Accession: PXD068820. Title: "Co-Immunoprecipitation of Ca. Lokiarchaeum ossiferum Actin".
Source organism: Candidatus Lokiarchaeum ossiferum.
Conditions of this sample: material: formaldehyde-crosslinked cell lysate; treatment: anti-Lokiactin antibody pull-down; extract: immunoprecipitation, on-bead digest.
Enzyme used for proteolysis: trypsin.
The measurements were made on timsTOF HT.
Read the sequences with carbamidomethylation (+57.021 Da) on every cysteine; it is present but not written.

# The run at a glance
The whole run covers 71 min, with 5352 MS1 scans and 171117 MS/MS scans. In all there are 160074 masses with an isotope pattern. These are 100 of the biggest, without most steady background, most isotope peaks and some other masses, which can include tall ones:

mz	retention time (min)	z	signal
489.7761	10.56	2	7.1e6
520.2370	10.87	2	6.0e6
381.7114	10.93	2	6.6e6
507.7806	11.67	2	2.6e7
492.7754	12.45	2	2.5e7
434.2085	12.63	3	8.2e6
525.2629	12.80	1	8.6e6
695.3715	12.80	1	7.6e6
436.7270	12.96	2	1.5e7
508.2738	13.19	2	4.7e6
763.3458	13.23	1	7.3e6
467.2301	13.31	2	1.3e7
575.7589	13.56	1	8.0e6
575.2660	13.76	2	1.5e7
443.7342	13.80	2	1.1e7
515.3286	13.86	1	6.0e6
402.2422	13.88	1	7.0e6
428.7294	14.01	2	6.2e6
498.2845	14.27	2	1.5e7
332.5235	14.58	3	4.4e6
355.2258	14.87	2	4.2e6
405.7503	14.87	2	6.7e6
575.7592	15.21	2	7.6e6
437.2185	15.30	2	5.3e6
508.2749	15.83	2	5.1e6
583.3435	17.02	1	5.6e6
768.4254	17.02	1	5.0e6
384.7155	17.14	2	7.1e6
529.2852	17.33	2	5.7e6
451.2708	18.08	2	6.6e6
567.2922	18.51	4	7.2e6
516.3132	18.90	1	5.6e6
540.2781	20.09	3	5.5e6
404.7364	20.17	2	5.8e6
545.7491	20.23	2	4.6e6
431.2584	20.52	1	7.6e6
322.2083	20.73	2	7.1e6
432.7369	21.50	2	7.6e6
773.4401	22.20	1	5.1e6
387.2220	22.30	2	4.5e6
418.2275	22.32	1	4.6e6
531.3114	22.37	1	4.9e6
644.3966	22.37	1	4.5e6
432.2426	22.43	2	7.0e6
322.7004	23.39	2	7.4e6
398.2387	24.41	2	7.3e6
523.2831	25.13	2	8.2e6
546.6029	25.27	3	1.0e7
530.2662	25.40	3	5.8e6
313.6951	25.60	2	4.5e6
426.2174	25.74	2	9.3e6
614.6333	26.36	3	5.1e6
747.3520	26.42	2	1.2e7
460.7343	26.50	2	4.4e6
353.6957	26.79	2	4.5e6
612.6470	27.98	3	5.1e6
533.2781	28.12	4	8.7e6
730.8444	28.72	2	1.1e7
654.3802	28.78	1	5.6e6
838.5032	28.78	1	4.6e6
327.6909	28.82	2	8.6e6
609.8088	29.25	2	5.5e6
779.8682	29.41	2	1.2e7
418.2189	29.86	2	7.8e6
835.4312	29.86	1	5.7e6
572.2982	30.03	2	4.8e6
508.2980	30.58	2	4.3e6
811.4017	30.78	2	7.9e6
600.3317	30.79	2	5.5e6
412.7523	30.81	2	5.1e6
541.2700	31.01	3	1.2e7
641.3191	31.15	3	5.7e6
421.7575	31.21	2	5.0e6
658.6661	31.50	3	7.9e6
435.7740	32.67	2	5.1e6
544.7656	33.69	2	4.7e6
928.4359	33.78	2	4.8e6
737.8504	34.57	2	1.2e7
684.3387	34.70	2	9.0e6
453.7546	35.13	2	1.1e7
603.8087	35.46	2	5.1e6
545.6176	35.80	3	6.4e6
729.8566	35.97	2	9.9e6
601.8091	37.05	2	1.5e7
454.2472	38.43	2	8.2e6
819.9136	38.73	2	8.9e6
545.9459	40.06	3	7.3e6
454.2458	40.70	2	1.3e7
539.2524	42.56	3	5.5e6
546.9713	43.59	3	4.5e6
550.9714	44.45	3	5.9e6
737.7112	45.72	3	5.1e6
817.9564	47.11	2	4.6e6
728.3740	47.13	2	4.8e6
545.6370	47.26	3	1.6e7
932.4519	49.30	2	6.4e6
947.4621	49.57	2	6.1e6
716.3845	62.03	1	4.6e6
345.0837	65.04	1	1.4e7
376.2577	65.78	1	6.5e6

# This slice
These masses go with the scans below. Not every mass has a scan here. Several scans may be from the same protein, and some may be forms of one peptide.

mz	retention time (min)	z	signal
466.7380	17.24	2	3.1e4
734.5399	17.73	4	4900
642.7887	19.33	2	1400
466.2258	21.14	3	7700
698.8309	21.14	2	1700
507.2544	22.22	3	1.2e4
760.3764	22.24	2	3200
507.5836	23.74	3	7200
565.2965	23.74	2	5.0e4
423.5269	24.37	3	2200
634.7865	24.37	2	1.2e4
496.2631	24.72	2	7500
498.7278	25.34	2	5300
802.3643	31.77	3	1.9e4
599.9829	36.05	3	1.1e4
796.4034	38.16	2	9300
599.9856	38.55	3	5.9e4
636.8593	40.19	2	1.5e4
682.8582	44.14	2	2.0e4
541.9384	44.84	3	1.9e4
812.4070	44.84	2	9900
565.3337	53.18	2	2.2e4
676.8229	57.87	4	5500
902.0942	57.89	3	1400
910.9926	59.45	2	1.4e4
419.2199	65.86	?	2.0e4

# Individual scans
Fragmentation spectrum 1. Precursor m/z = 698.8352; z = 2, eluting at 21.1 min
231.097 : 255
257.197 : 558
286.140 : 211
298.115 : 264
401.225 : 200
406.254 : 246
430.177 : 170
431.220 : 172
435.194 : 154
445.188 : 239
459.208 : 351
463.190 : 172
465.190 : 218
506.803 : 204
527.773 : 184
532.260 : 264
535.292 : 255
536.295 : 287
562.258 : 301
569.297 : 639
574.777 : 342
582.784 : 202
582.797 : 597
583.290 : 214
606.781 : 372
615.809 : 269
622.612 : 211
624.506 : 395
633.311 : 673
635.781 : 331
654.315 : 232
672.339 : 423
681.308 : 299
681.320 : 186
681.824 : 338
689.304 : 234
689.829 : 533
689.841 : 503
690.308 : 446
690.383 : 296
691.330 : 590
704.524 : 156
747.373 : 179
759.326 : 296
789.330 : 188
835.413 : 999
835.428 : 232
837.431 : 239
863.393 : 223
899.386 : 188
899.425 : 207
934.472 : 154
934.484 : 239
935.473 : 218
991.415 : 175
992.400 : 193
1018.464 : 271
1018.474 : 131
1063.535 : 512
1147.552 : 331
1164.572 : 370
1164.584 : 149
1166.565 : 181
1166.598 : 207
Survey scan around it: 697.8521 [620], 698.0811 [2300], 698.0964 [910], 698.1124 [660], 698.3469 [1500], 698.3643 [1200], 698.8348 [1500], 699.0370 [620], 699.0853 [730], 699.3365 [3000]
Explained peaks: 257.197 y2-H2O, 406.254 y3, 435.194 a4, 463.190 b4, 532.260 y8²⁺, 535.292 y4, 562.258 b5, 582.784 y9²⁺, 583.290 y9²⁺ 13C, 633.311 y10²⁺, 672.339 y5, 689.829 precursor-H2O²⁺, 690.308 precursor-NH3²⁺, 835.413 y6, 934.484 y7, 991.415 b8, 1063.535 y8, 1147.552 y9-NH3, 1164.572 y9
Ranked matches:
1. MTTEVYHEMKK 0.99

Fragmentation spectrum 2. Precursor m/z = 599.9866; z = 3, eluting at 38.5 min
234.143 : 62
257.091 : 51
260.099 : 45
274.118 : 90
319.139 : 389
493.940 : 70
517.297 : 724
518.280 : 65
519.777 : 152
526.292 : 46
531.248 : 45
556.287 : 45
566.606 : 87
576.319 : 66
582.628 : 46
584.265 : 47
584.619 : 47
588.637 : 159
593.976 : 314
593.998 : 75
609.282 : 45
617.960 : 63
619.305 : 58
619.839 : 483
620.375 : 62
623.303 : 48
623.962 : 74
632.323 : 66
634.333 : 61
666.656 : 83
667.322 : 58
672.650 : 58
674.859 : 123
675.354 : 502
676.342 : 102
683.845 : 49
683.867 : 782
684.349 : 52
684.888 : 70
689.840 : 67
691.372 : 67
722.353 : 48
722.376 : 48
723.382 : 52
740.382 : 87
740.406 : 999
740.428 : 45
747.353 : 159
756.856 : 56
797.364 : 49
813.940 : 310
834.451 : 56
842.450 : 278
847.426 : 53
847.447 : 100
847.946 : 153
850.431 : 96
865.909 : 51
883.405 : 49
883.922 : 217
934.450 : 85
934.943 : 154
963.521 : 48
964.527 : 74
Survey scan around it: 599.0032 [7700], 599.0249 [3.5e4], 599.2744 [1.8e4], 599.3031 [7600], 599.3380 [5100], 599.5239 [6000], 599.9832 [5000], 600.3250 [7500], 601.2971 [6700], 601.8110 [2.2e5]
Explained peaks: none made
Ranked matches: none found

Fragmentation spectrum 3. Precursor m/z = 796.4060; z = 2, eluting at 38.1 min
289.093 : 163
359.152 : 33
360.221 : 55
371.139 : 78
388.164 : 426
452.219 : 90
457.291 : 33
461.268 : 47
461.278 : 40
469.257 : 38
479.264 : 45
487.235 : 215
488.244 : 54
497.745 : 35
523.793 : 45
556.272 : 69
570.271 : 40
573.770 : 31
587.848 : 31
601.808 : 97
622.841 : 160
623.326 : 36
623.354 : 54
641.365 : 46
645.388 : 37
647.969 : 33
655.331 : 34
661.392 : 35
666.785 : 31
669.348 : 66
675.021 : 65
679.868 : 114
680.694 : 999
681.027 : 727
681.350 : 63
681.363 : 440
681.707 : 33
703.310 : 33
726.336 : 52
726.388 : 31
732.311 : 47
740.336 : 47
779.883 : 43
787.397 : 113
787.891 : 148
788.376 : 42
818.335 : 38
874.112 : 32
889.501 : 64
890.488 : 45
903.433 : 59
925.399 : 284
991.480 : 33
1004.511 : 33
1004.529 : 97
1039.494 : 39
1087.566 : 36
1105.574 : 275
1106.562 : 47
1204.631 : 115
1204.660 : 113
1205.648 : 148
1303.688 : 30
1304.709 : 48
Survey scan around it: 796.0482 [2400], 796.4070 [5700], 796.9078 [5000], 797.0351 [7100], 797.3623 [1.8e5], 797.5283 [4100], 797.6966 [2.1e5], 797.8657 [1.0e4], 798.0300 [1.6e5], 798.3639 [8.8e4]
Explained peaks: 289.093 b2, 360.221 y3, 371.139 b3-NH3, 388.164 b3, 461.268 y4, 487.235 b4, 570.271 b5-H2O, 661.392 y6, 703.310 b6, 787.397 precursor-H2O²⁺, 787.891 precursor-NH3²⁺, 818.335 b7, 889.501 y8, 1004.529 y9, 1087.566 y10-H2O, 1105.574 y10, 1204.631 y11, 1303.688 y12
Ranked matches:
1. CQVVTDDLTVTNVK 0.99

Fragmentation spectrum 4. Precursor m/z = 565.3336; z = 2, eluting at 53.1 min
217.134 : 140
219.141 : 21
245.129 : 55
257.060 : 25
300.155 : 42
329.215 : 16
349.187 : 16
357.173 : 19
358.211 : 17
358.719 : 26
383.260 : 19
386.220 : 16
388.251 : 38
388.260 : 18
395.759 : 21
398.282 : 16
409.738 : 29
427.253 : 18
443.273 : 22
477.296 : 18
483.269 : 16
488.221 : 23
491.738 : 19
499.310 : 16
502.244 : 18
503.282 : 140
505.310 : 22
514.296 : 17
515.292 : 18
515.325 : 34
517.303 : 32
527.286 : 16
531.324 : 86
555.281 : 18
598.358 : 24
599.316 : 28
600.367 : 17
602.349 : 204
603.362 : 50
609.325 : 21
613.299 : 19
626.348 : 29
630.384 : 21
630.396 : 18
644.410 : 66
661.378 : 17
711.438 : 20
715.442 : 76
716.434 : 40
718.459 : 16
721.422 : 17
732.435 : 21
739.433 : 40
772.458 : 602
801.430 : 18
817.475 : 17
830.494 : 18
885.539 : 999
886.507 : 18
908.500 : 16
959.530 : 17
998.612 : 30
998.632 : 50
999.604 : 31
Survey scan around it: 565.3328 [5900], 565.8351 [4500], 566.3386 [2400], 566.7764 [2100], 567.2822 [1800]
Explained peaks: 217.134 a2, 245.129 b2, 358.211 b3, 388.251 y3, 443.273 y8²⁺, 503.282 y4, 602.349 y5, 715.442 y6, 772.458 y7, 885.539 y8, 998.632 y9
Ranked matches:
1. MILGLVDQLK 0.99

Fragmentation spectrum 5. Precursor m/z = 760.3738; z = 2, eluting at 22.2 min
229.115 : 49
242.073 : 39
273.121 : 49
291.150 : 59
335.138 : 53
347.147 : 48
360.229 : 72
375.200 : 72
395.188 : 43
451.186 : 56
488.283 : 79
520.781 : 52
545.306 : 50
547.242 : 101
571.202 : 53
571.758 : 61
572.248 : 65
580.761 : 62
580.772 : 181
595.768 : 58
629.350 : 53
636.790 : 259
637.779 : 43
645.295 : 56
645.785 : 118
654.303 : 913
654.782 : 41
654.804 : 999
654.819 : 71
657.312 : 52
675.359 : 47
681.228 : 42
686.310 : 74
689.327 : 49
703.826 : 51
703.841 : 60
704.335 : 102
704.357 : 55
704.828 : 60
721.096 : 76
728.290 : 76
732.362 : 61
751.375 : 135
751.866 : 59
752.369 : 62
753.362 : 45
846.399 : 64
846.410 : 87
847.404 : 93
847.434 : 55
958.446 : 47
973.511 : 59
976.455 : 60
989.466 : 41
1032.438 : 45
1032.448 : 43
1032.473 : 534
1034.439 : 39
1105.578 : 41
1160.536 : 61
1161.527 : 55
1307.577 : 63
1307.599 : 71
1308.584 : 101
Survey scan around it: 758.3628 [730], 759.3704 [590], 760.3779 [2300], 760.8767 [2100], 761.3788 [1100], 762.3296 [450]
Explained peaks: 273.121 y2-NH3, 360.229 b3, 488.283 b4, 545.306 b5, 547.242 y4, 571.758 y10-H2O²⁺, 572.248 y10-NH3²⁺, 580.772 y10²⁺, 645.295 y11-H2O²⁺, 645.785 y11-NH3²⁺, 654.303 y11²⁺, 654.804 y11²⁺ 13C, 657.312 b6-NH3, 703.841 y12²⁺, 732.362 y6, 751.375 precursor-H2O²⁺, 751.866 precursor-NH3²⁺, 752.369 precursor-NH3²⁺ 13C, 846.410 y7, 973.511 b9, 1032.473 y9, 1160.536 y10, 1307.599 y11
Ranked matches:
1. IVFQGENGKQEDR 0.99

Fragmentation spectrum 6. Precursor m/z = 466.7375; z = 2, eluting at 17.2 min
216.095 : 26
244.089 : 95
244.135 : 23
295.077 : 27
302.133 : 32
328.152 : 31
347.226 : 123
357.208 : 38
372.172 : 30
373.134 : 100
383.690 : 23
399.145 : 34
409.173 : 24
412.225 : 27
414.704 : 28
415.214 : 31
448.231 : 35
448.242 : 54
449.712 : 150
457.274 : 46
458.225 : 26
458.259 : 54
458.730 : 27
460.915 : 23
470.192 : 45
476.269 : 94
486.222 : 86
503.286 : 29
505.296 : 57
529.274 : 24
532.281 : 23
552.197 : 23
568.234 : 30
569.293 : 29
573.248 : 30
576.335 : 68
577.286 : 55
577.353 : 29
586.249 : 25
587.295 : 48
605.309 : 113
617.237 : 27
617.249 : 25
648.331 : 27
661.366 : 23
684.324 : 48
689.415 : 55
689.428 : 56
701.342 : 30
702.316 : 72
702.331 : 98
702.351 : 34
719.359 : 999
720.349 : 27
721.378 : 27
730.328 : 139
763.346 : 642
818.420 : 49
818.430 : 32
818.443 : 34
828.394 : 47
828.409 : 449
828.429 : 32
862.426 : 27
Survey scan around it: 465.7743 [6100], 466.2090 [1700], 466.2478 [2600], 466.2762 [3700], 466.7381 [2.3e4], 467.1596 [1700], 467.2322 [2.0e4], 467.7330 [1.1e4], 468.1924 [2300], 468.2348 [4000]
Explained peaks: 347.226 y3, 373.134 NEE internal, 458.225 precursor-NH3²⁺, 458.259 y4-H2O, 458.730 precursor-NH3²⁺ 13C, 476.269 y4, 568.234 b5-H2O, 586.249 b5, 587.295 y5-H2O, 605.309 y5, 701.342 y6-H2O, 702.331 y6-NH3, 719.359 y6, 818.430 y7
Ranked matches:
1. NVNEEISK 0.99
Probably mixed in: AVDAETAEK [z=2] - 448.242 y4, 486.222 b5, 577.286 y5, 763.346 y7

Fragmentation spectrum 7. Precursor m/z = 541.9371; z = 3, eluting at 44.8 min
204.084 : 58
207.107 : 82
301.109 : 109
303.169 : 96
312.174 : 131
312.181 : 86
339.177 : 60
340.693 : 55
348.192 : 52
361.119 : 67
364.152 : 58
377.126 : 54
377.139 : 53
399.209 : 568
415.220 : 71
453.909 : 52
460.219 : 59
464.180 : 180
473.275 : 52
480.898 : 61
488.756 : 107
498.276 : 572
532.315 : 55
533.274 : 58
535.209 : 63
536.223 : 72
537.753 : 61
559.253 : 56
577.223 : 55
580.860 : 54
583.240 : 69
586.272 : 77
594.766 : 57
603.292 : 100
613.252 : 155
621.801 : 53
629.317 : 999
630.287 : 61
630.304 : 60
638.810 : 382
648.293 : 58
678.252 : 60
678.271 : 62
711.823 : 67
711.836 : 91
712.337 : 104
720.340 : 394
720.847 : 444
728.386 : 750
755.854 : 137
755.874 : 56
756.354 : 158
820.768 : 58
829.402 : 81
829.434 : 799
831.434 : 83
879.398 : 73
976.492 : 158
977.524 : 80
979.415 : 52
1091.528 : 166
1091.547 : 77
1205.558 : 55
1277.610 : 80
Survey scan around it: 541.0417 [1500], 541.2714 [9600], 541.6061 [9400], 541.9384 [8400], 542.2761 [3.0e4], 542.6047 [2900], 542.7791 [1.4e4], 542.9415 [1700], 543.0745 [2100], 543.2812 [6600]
Explained peaks: 312.181 y2, 348.192 b3, 364.152 DFT internal, 399.209 y3, 415.220 y7²⁺, 464.180 YAND internal, 488.756 y8²⁺, 498.276 y4, 533.274 b5, 537.753 y9-NH3²⁺, 594.766 y10-NH3²⁺, 603.292 y10²⁺, 629.317 y5, 630.287 b6-H2O, 630.304 y11-NH3²⁺, 638.810 y11²⁺, 648.293 b6, 711.823 y12-NH3²⁺, 720.340 y12²⁺, 720.847 y12²⁺ 13C, 728.386 y6, 755.854 y13²⁺, 756.354 y13²⁺ 13C, 829.434 y7, 879.398 b8-NH3, 976.492 y8, 1091.528 y9, 1205.558 y10
Ranked matches:
1. LAYANDFTVMVSHR 0.99

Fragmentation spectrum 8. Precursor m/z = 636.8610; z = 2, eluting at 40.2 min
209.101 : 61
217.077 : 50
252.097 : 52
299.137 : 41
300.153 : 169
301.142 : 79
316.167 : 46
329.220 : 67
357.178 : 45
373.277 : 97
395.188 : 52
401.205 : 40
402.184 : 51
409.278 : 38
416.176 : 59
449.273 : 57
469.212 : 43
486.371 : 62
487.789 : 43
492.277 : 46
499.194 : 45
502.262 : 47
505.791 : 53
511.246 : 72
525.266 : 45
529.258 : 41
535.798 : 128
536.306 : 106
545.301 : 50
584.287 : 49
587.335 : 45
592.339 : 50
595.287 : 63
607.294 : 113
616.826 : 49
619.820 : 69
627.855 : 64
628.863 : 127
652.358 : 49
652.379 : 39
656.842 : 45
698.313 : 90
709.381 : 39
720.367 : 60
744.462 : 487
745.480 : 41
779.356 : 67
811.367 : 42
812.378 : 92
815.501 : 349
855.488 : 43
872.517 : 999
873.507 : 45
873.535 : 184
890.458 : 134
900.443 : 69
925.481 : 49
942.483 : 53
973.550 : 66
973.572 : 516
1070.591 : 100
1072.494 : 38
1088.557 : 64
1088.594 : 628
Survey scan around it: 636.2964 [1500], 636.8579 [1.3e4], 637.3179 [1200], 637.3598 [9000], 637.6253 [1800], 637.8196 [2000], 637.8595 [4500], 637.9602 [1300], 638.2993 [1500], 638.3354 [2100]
Explained peaks: 300.153 b3, 373.277 y3, 401.205 b4, 486.371 y4, 511.246 b6-H2O, 529.258 b6, 535.798 y11-H2O²⁺, 592.339 y12-H2O²⁺, 627.855 precursor-H2O²⁺, 744.462 y7, 815.501 y8, 855.488 y9-NH3, 872.517 y9, 900.443 b10, 973.572 y10, 1070.591 y11-H2O, 1088.594 y11
Ranked matches:
1. AIDTGAGNSLLLK 0.99

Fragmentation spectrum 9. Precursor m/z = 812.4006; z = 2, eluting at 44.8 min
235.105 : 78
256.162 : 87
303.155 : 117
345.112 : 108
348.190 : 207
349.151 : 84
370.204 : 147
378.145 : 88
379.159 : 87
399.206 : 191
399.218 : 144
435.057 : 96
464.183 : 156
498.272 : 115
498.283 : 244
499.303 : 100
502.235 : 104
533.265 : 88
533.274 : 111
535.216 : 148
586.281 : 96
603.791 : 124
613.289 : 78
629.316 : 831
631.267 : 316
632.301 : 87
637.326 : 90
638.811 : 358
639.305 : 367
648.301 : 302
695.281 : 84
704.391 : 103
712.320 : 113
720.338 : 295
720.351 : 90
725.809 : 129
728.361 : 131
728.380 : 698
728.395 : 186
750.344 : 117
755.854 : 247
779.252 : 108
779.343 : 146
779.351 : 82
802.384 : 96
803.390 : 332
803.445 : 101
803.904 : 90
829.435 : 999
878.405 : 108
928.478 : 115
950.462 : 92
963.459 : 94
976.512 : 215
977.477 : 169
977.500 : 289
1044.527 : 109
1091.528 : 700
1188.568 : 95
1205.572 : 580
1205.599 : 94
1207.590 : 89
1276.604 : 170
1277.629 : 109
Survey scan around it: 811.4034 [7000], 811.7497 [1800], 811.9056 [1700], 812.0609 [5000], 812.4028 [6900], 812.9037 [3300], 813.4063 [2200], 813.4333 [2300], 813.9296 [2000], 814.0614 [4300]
Same neutral mass as scan 7, at another charge and at about the same time. The peaks in common include scan 7's y6, y7, y8, y9, y10, y11²⁺, y12²⁺ and y13²⁺.
Explained peaks: 235.105 AY internal, 348.190 b3, 349.151 YAN internal, 399.206 y3, 498.283 y4, 533.274 b5, 629.316 y5, 631.267 b6-NH3, 638.811 y11²⁺, 648.301 b6, 720.338 y12²⁺, 728.380 y6, 755.854 y13²⁺, 803.390 precursor-H2O²⁺, 803.904 precursor-NH3²⁺, 829.435 y7, 878.405 b8-H2O, 976.512 y8, 977.477 b9-H2O, 1091.528 y9, 1188.568 y10-NH3, 1205.572 y10, 1207.590 b11-H2O, 1276.604 y11
Ranked matches:
1. LAYANDFTVMVSHR 0.99

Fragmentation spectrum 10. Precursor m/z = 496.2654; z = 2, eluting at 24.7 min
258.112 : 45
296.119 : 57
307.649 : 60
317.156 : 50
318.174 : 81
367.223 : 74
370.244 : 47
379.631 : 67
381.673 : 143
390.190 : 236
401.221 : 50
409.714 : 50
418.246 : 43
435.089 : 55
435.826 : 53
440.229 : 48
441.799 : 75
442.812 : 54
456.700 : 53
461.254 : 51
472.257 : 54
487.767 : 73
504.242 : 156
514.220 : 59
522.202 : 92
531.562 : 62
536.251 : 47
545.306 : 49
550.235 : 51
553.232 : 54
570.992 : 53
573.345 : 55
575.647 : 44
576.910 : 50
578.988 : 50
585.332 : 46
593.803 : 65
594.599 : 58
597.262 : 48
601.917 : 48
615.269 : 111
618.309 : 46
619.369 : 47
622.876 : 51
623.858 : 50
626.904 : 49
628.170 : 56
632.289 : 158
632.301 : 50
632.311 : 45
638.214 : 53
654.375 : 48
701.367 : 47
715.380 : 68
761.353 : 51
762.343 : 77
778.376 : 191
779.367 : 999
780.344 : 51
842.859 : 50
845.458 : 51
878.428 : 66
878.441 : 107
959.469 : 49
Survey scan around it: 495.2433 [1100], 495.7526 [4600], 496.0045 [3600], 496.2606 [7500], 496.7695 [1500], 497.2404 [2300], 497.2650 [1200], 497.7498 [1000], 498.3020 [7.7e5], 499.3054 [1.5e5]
Relative to scan 5, this peptide measures about 528.22 Da lighter. Recurring here: scan 5's b5. Shifted by that mass, divided by the ion's charge: scan 5's y11 to 779.367 (y7 here), y11²⁺ to 390.190 (y7²⁺ here).
Explained peaks: 307.649 y6-H2O²⁺, 318.174 y3, 381.673 y7-NH3²⁺, 390.190 y7²⁺, 504.242 y5, 545.306 b5, 615.269 y6-NH3, 632.301 y6, 761.353 y7-H2O, 762.343 y7-NH3, 779.367 y7, 878.441 y8
Ranked matches:
1. IVFQGENGK 0.99

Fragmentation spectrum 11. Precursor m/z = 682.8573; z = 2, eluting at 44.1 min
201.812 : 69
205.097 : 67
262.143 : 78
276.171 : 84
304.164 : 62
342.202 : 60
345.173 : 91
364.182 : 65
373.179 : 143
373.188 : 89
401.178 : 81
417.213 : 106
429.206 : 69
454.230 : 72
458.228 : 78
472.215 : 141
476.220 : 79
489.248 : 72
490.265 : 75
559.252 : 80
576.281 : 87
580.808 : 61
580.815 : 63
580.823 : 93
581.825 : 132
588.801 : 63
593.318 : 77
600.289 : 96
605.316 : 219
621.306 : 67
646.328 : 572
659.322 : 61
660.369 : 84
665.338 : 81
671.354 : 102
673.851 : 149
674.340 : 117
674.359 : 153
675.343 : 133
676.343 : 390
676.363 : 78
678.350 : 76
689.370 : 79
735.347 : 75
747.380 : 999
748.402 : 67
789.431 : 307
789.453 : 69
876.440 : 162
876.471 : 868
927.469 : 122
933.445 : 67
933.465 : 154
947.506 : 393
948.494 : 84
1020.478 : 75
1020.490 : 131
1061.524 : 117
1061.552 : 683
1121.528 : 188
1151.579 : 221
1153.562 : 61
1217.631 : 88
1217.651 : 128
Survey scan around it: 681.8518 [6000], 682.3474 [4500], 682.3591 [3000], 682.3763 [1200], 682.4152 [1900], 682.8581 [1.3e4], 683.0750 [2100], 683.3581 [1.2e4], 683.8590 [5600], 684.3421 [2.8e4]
Explained peaks: 205.097 b2, 276.171 a3, 304.164 b3, 345.173 y3-H2O, 401.178 b4-NH3, 472.215 b5-NH3, 489.248 b5, 559.252 b6-NH3, 576.281 b6, 580.815 y11²⁺, 605.316 y5, 659.322 y6-NH3, 671.354 b7-H2O, 673.851 precursor-H2O²⁺, 674.340 precursor-NH3²⁺, 676.343 y6, 689.370 b7, 789.431 y7, 876.471 y8, 947.506 y9, 1061.552 y10, 1217.631 y12
Ranked matches:
1. FGVNASIAEIESK 0.99

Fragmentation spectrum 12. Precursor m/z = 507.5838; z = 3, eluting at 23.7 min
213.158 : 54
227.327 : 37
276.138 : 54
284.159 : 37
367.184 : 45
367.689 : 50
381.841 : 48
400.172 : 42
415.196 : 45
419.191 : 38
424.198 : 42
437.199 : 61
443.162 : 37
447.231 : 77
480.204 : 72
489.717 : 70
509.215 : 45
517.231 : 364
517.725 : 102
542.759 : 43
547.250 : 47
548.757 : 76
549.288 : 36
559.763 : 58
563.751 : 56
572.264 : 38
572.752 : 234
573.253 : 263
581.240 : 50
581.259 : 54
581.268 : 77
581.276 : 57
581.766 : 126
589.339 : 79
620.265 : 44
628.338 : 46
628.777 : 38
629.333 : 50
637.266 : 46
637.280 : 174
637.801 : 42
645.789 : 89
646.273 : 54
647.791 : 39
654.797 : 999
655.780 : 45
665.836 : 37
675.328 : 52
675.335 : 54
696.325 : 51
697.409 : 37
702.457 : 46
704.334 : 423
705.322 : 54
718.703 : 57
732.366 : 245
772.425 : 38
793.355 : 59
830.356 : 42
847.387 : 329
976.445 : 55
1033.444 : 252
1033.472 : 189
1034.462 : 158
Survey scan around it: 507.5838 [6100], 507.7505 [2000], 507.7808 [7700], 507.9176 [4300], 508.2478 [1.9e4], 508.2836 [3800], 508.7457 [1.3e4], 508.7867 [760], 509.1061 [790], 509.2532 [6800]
Relative to scan 5, the neutral mass is about 1.00 Da heavier. The peaks in common include that scan's y4 and y6. Moved by the same mass, divided by the ion's charge: that scan's y7 to 847.387, y10²⁺ to 581.259, y11²⁺ to 654.797, y12²⁺ to 704.334.
Explained peaks: 213.158 b2, 415.196 y7-H2O²⁺, 419.191 y3, 424.198 y7²⁺, 480.204 y8-NH3²⁺, 517.231 y9²⁺, 547.250 y4, 572.264 y10-H2O²⁺, 572.752 y10-NH3²⁺, 573.253 y10-NH3²⁺ 13C, 581.259 y10²⁺, 645.789 y11-H2O²⁺, 646.273 y11-NH3²⁺, 654.797 y11²⁺, 675.335 y5, 704.334 y12²⁺, 732.366 y6, 830.356 y7-NH3, 847.387 y7, 976.445 y8, 1033.444 y9
Ranked matches:
1. IVFQGEN[Deamidated]GKQEDR 0.99

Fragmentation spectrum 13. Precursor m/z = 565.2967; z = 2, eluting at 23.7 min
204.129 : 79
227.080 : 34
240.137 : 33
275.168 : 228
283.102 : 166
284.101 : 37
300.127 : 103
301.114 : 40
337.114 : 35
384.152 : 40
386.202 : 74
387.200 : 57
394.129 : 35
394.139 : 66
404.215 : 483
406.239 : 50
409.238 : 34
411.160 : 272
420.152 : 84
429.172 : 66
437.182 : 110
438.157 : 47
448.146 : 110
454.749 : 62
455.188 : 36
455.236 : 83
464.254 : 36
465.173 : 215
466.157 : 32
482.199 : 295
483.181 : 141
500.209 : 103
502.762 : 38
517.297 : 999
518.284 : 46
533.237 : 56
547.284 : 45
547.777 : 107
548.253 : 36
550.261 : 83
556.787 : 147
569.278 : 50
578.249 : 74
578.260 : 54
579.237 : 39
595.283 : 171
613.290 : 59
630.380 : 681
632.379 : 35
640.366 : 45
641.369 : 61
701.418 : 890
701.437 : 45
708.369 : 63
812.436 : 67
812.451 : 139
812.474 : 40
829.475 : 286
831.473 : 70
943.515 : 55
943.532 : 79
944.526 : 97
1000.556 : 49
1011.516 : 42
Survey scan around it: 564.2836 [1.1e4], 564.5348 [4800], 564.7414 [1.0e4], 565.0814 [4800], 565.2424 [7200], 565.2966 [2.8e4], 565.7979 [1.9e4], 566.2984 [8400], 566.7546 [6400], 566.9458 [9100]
Explained peaks: 275.168 y3, 283.102 b3-H2O, 300.127 GNQ internal, 301.114 b3, 386.202 y4-H2O, 404.215 y4, 406.239 y8-H2O²⁺, 411.160 b4-H2O, 429.172 b4, 482.199 b5-H2O, 483.181 b5-NH3, 500.209 b5, 517.297 y5, 556.787 precursor-NH3²⁺, 595.283 b6-H2O, 613.290 b6, 630.380 y6, 701.418 y7, 708.369 b7-H2O, 812.451 y8-NH3, 829.475 y8, 943.515 y9
Ranked matches:
1. EGNQAIIEAGK 0.99

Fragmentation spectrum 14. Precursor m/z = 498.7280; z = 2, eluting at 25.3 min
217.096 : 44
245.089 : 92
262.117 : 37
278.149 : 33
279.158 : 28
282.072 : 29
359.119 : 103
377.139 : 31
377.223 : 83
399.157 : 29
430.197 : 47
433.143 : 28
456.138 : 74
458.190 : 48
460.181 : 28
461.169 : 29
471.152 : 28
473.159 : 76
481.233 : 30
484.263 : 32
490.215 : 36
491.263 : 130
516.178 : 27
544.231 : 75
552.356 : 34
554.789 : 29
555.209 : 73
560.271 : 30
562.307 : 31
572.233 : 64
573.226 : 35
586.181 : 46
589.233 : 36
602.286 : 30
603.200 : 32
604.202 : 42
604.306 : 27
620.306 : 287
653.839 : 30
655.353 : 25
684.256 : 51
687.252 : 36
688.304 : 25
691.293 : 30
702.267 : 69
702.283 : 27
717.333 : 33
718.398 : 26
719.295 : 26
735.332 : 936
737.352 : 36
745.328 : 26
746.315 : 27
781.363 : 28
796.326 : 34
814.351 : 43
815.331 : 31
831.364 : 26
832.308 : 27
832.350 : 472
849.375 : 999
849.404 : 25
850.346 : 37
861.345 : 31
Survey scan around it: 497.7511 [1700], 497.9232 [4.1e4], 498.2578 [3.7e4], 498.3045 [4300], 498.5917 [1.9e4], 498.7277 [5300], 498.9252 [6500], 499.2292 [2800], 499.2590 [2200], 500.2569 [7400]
Explained peaks: 278.149 y2, 490.215 precursor-NH3²⁺, 491.263 y4, 562.307 y5, 702.283 b7-NH3, 719.295 b7, 850.346 b8
Ranked matches:
1. MDSTAVNMK 0.35

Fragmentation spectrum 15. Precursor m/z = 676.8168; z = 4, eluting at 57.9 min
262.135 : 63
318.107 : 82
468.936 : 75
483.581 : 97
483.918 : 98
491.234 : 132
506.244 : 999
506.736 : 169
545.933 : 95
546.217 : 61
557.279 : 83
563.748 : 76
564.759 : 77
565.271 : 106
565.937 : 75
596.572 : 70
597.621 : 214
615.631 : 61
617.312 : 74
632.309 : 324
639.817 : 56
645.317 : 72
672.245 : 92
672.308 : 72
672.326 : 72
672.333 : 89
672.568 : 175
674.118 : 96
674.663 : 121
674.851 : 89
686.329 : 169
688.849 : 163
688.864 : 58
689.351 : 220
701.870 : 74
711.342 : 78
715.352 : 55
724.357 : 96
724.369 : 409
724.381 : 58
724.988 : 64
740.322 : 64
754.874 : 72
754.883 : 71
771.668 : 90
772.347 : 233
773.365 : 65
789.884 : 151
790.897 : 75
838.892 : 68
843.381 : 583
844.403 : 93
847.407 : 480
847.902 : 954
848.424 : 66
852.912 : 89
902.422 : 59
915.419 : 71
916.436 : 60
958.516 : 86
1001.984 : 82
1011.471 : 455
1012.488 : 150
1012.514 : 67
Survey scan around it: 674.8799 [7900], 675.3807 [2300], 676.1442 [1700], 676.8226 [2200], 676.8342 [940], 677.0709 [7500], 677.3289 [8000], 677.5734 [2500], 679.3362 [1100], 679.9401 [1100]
Explained peaks: 262.135 y2, 491.234 b4, 506.244 y9²⁺, 546.217 PGEDF internal, 563.748 y10²⁺, 565.271 b15³⁺, 597.621 b16³⁺, 632.309 b11²⁺, 672.326 precursor-H2O⁴⁺, 672.568 precursor-NH3⁴⁺, 688.849 b12²⁺, 689.351 b12²⁺ 13C, 715.352 b13-H2O²⁺, 724.369 b13²⁺, 772.347 y6, 789.884 b14²⁺, 838.892 b15-NH3²⁺, 843.381 y7, 844.403 y15²⁺, 847.407 b15²⁺, 847.902 b15²⁺ 13C, 1001.984 b19-NH3²⁺, 1011.471 y9
Ranked matches:
1. NRGYKPGEDFVLAMDPAASEFFDK 0.90

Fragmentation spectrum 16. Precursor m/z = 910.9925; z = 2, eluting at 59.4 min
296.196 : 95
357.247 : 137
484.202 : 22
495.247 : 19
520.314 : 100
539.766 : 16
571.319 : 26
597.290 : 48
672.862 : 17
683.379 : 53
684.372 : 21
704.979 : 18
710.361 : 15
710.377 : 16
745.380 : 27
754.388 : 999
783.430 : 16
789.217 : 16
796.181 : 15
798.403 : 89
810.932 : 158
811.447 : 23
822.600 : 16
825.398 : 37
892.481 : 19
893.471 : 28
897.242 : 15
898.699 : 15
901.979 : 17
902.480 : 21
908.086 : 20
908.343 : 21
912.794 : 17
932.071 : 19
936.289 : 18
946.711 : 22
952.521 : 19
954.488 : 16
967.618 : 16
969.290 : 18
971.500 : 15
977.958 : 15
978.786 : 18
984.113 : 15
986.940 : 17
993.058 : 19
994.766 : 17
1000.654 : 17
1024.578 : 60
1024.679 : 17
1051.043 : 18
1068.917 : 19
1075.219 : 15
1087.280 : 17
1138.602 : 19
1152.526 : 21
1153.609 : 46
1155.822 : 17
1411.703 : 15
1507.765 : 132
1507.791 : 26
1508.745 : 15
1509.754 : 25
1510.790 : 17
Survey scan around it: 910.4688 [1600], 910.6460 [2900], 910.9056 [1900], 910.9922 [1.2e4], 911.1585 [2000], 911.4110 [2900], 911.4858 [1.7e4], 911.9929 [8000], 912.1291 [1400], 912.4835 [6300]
Explained peaks: 296.196 b3-H2O, 357.247 y3, 484.202 PEQE internal, 520.314 y4, 597.290 PEQEI internal, 683.379 y5, 710.377 PEQEIL internal, 745.380 y12-H2O²⁺, 754.388 y12²⁺, 798.403 y6, 810.932 y13²⁺, 892.481 b8-H2O, 893.471 b8-NH3, 901.979 precursor-H2O²⁺, 902.480 precursor-NH3²⁺, 1024.578 y8, 1138.602 b10, 1153.609 y9, 1507.765 y12
Ranked matches:
1. ISIPEQEILDYYPLK 0.99

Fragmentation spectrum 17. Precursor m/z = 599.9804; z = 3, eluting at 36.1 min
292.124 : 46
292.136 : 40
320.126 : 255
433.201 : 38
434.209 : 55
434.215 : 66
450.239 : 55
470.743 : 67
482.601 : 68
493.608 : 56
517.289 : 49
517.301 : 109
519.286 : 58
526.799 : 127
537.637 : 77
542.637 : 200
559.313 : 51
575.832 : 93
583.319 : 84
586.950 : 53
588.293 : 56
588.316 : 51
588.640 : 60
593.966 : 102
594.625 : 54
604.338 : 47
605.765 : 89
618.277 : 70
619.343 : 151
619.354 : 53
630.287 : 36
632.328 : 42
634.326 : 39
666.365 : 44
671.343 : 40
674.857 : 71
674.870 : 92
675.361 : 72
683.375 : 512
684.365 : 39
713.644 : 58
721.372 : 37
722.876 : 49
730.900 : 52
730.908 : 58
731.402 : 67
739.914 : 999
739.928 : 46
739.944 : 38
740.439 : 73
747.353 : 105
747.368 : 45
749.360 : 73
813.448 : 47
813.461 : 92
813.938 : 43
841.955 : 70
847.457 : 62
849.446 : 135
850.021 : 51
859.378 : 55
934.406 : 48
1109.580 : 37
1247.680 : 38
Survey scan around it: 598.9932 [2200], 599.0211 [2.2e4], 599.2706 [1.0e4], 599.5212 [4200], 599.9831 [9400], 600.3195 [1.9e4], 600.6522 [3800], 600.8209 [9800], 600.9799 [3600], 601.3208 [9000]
Explained peaks: none made
Ranked matches: no confident match

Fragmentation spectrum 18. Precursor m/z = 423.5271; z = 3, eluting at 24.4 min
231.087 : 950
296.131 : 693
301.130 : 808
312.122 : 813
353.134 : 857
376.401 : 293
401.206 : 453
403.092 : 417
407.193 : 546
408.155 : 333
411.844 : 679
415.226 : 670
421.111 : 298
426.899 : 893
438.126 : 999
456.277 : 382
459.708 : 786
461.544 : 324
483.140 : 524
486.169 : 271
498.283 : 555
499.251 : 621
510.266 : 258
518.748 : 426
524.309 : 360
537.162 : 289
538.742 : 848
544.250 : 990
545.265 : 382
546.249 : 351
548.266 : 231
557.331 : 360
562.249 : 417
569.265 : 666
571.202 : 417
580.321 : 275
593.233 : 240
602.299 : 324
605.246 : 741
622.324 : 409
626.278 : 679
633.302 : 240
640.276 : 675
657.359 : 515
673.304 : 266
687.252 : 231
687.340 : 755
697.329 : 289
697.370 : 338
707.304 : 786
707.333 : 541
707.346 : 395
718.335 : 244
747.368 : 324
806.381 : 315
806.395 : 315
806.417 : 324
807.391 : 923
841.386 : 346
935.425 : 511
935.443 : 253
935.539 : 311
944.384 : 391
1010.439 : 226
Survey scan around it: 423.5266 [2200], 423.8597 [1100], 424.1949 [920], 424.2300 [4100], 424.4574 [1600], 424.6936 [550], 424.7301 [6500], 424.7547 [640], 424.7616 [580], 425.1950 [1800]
Relative to scan 1, this peptide measures about 128.10 Da lighter. Shared peaks include that scan's b5. Moved by the same mass, divided by the ion's charge: that scan's y4 to 407.193 (y3 here), y5 to 544.250 (y4 here), y7 to 806.381 (y6 here), y8 to 935.425 (y7 here), y10²⁺ to 569.265 (y9²⁺ here).
Explained peaks: 407.193 y3, 459.708 y7-NH3²⁺, 544.250 y4, 562.249 b5, 569.265 y9²⁺, 707.304 b6-H2O, 806.381 y6, 935.425 y7
Ranked matches:
1. MTTEVYHEMK 0.99

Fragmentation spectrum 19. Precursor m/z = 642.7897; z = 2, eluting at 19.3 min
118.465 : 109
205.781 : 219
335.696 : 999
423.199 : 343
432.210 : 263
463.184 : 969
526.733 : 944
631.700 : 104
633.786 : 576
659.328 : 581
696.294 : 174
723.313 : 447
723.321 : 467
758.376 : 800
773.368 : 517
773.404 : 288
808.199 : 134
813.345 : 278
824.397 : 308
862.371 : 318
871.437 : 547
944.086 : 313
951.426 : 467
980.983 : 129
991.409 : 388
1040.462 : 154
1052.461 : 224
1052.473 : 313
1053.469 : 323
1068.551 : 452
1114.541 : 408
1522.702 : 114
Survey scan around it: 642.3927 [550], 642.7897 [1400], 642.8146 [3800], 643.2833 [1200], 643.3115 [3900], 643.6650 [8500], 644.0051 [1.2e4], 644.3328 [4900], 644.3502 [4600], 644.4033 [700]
Compared with scan 1, this peptide measures about 112.09 Da lighter. Recurring here: scan 1's b4 and b8. Moved by the same mass, divided by the ion's charge: scan 1's y4 to 423.199 (y3 here), y6 to 723.313 (y5 here), y8 to 951.426 (y7 here), y9 to 1052.473 (y8 here), y9²⁺ to 526.733 (y8²⁺ here).
Explained peaks: 423.199 y3, 463.184 b4, 526.733 y8²⁺, 633.786 precursor-H2O²⁺, 723.313 y5, 862.371 b7, 951.426 y7, 991.409 b8, 1052.473 y8, 1053.469 y8 13C
Ranked matches:
1. MTTEVYHEM[Oxidation]K 0.95

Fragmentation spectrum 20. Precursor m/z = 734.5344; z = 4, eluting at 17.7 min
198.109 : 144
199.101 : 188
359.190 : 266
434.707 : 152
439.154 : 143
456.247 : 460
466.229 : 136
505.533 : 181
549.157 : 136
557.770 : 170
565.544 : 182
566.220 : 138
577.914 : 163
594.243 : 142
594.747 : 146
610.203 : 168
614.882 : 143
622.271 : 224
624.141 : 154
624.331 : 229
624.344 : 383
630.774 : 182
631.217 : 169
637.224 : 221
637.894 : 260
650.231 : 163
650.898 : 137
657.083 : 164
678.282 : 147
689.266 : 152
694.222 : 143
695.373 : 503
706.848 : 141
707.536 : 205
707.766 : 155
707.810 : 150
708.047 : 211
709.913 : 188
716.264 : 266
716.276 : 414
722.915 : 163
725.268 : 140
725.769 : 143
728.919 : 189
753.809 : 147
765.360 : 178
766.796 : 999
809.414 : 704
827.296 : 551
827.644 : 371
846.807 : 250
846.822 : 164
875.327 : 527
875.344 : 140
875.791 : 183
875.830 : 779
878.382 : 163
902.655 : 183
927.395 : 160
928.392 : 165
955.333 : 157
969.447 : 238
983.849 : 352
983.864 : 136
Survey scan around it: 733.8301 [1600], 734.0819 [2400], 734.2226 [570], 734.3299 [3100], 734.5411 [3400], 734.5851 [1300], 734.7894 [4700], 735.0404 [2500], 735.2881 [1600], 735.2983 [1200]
Explained peaks: 359.190 y3, 456.247 b4, 466.229 PEPAA internal, 622.271 b13²⁺, 624.331 b6, 637.224 y18³⁺, 695.373 b7, 707.766 y14-NH3²⁺, 716.276 y14²⁺, 766.796 y15²⁺, 809.414 b9, 827.296 y25³⁺, 846.822 y16²⁺, 875.327 y17²⁺, 875.830 y17²⁺ 13C, 902.655 y27³⁺, 927.395 y9, 928.392 y9 13C, 955.333 y18²⁺, 969.447 b10, 983.849 y19²⁺
Ranked matches:
1. KTPEPAAGGCGCGCTGCGTEGGHDSDPDK 0.90

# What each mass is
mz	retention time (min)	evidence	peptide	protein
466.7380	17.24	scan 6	NVNEEISK	eno
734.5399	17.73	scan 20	KTPEPAAGGCGCGCTGCGTEGGHDSDPDK	Thiol:disulfide interchange protein DsbD (A0ABY6HNR5)
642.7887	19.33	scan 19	MTTEVYHEM[Oxidation]K	eno
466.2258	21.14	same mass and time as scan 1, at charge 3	MTTEVYHEMKK	eno
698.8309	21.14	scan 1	MTTEVYHEMKK	eno
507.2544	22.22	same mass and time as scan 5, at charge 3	IVFQGENGKQEDR	Thiol:disulfide interchange protein DsbD (A0ABY6HNR5)
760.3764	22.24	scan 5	IVFQGENGKQEDR	Thiol:disulfide interchange protein DsbD (A0ABY6HNR5)
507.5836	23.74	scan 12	IVFQGEN[Deamidated]GKQEDR	Thiol:disulfide interchange protein DsbD (A0ABY6HNR5)
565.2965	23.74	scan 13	EGNQAIIEAGK	rps4e
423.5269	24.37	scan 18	MTTEVYHEMK	eno
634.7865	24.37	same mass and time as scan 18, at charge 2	MTTEVYHEMK	eno
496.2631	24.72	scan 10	IVFQGENGK	Thiol:disulfide interchange protein DsbD (A0ABY6HNR5)
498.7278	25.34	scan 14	MDSTAVNMK (only a guess)	-
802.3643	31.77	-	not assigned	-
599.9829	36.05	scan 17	not assigned	-
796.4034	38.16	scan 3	CQVVTDDLTVTNVK	eno
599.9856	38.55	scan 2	not assigned	-
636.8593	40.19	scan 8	AIDTGAGNSLLLK	eno
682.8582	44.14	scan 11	FGVNASIAEIESK	rps4e
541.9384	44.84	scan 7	LAYANDFTVMVSHR	eno
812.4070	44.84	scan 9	LAYANDFTVMVSHR	eno
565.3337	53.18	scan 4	MILGLVDQLK	Thiol:disulfide interchange protein DsbD (A0ABY6HNR5)
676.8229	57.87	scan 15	NRGYKPGEDFVLAMDPAASEFFDK	eno
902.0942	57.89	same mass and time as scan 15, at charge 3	NRGYKPGEDFVLAMDPAASEFFDK	eno
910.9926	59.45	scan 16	ISIPEQEILDYYPLK	rps4e
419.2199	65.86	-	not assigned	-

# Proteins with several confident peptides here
- Scans 1, 3, 6, 7, 8, 9, 15, 18 and 19: 7 peptides of Enolase (eno, A0ABY6HQ76). These scans cover residues 70-77, 187-197, 236-259, 315-328, 333-345 and 361-374 of its 436 residues.
- Scans 4, 5, 10, 12 and 20: 4 peptides of Thiol:disulfide interchange protein DsbD (NEF87_001335, A0ABY6HNR5). These scans cover residues 87-99 and 110-148 of its 152 residues.
- Scans 11, 13 and 16: 3 peptides of Small ribosomal subunit protein eS4 (rps4e, A0ABY6HV52). These scans cover residues 169-194 and 209-221 of its 248 residues.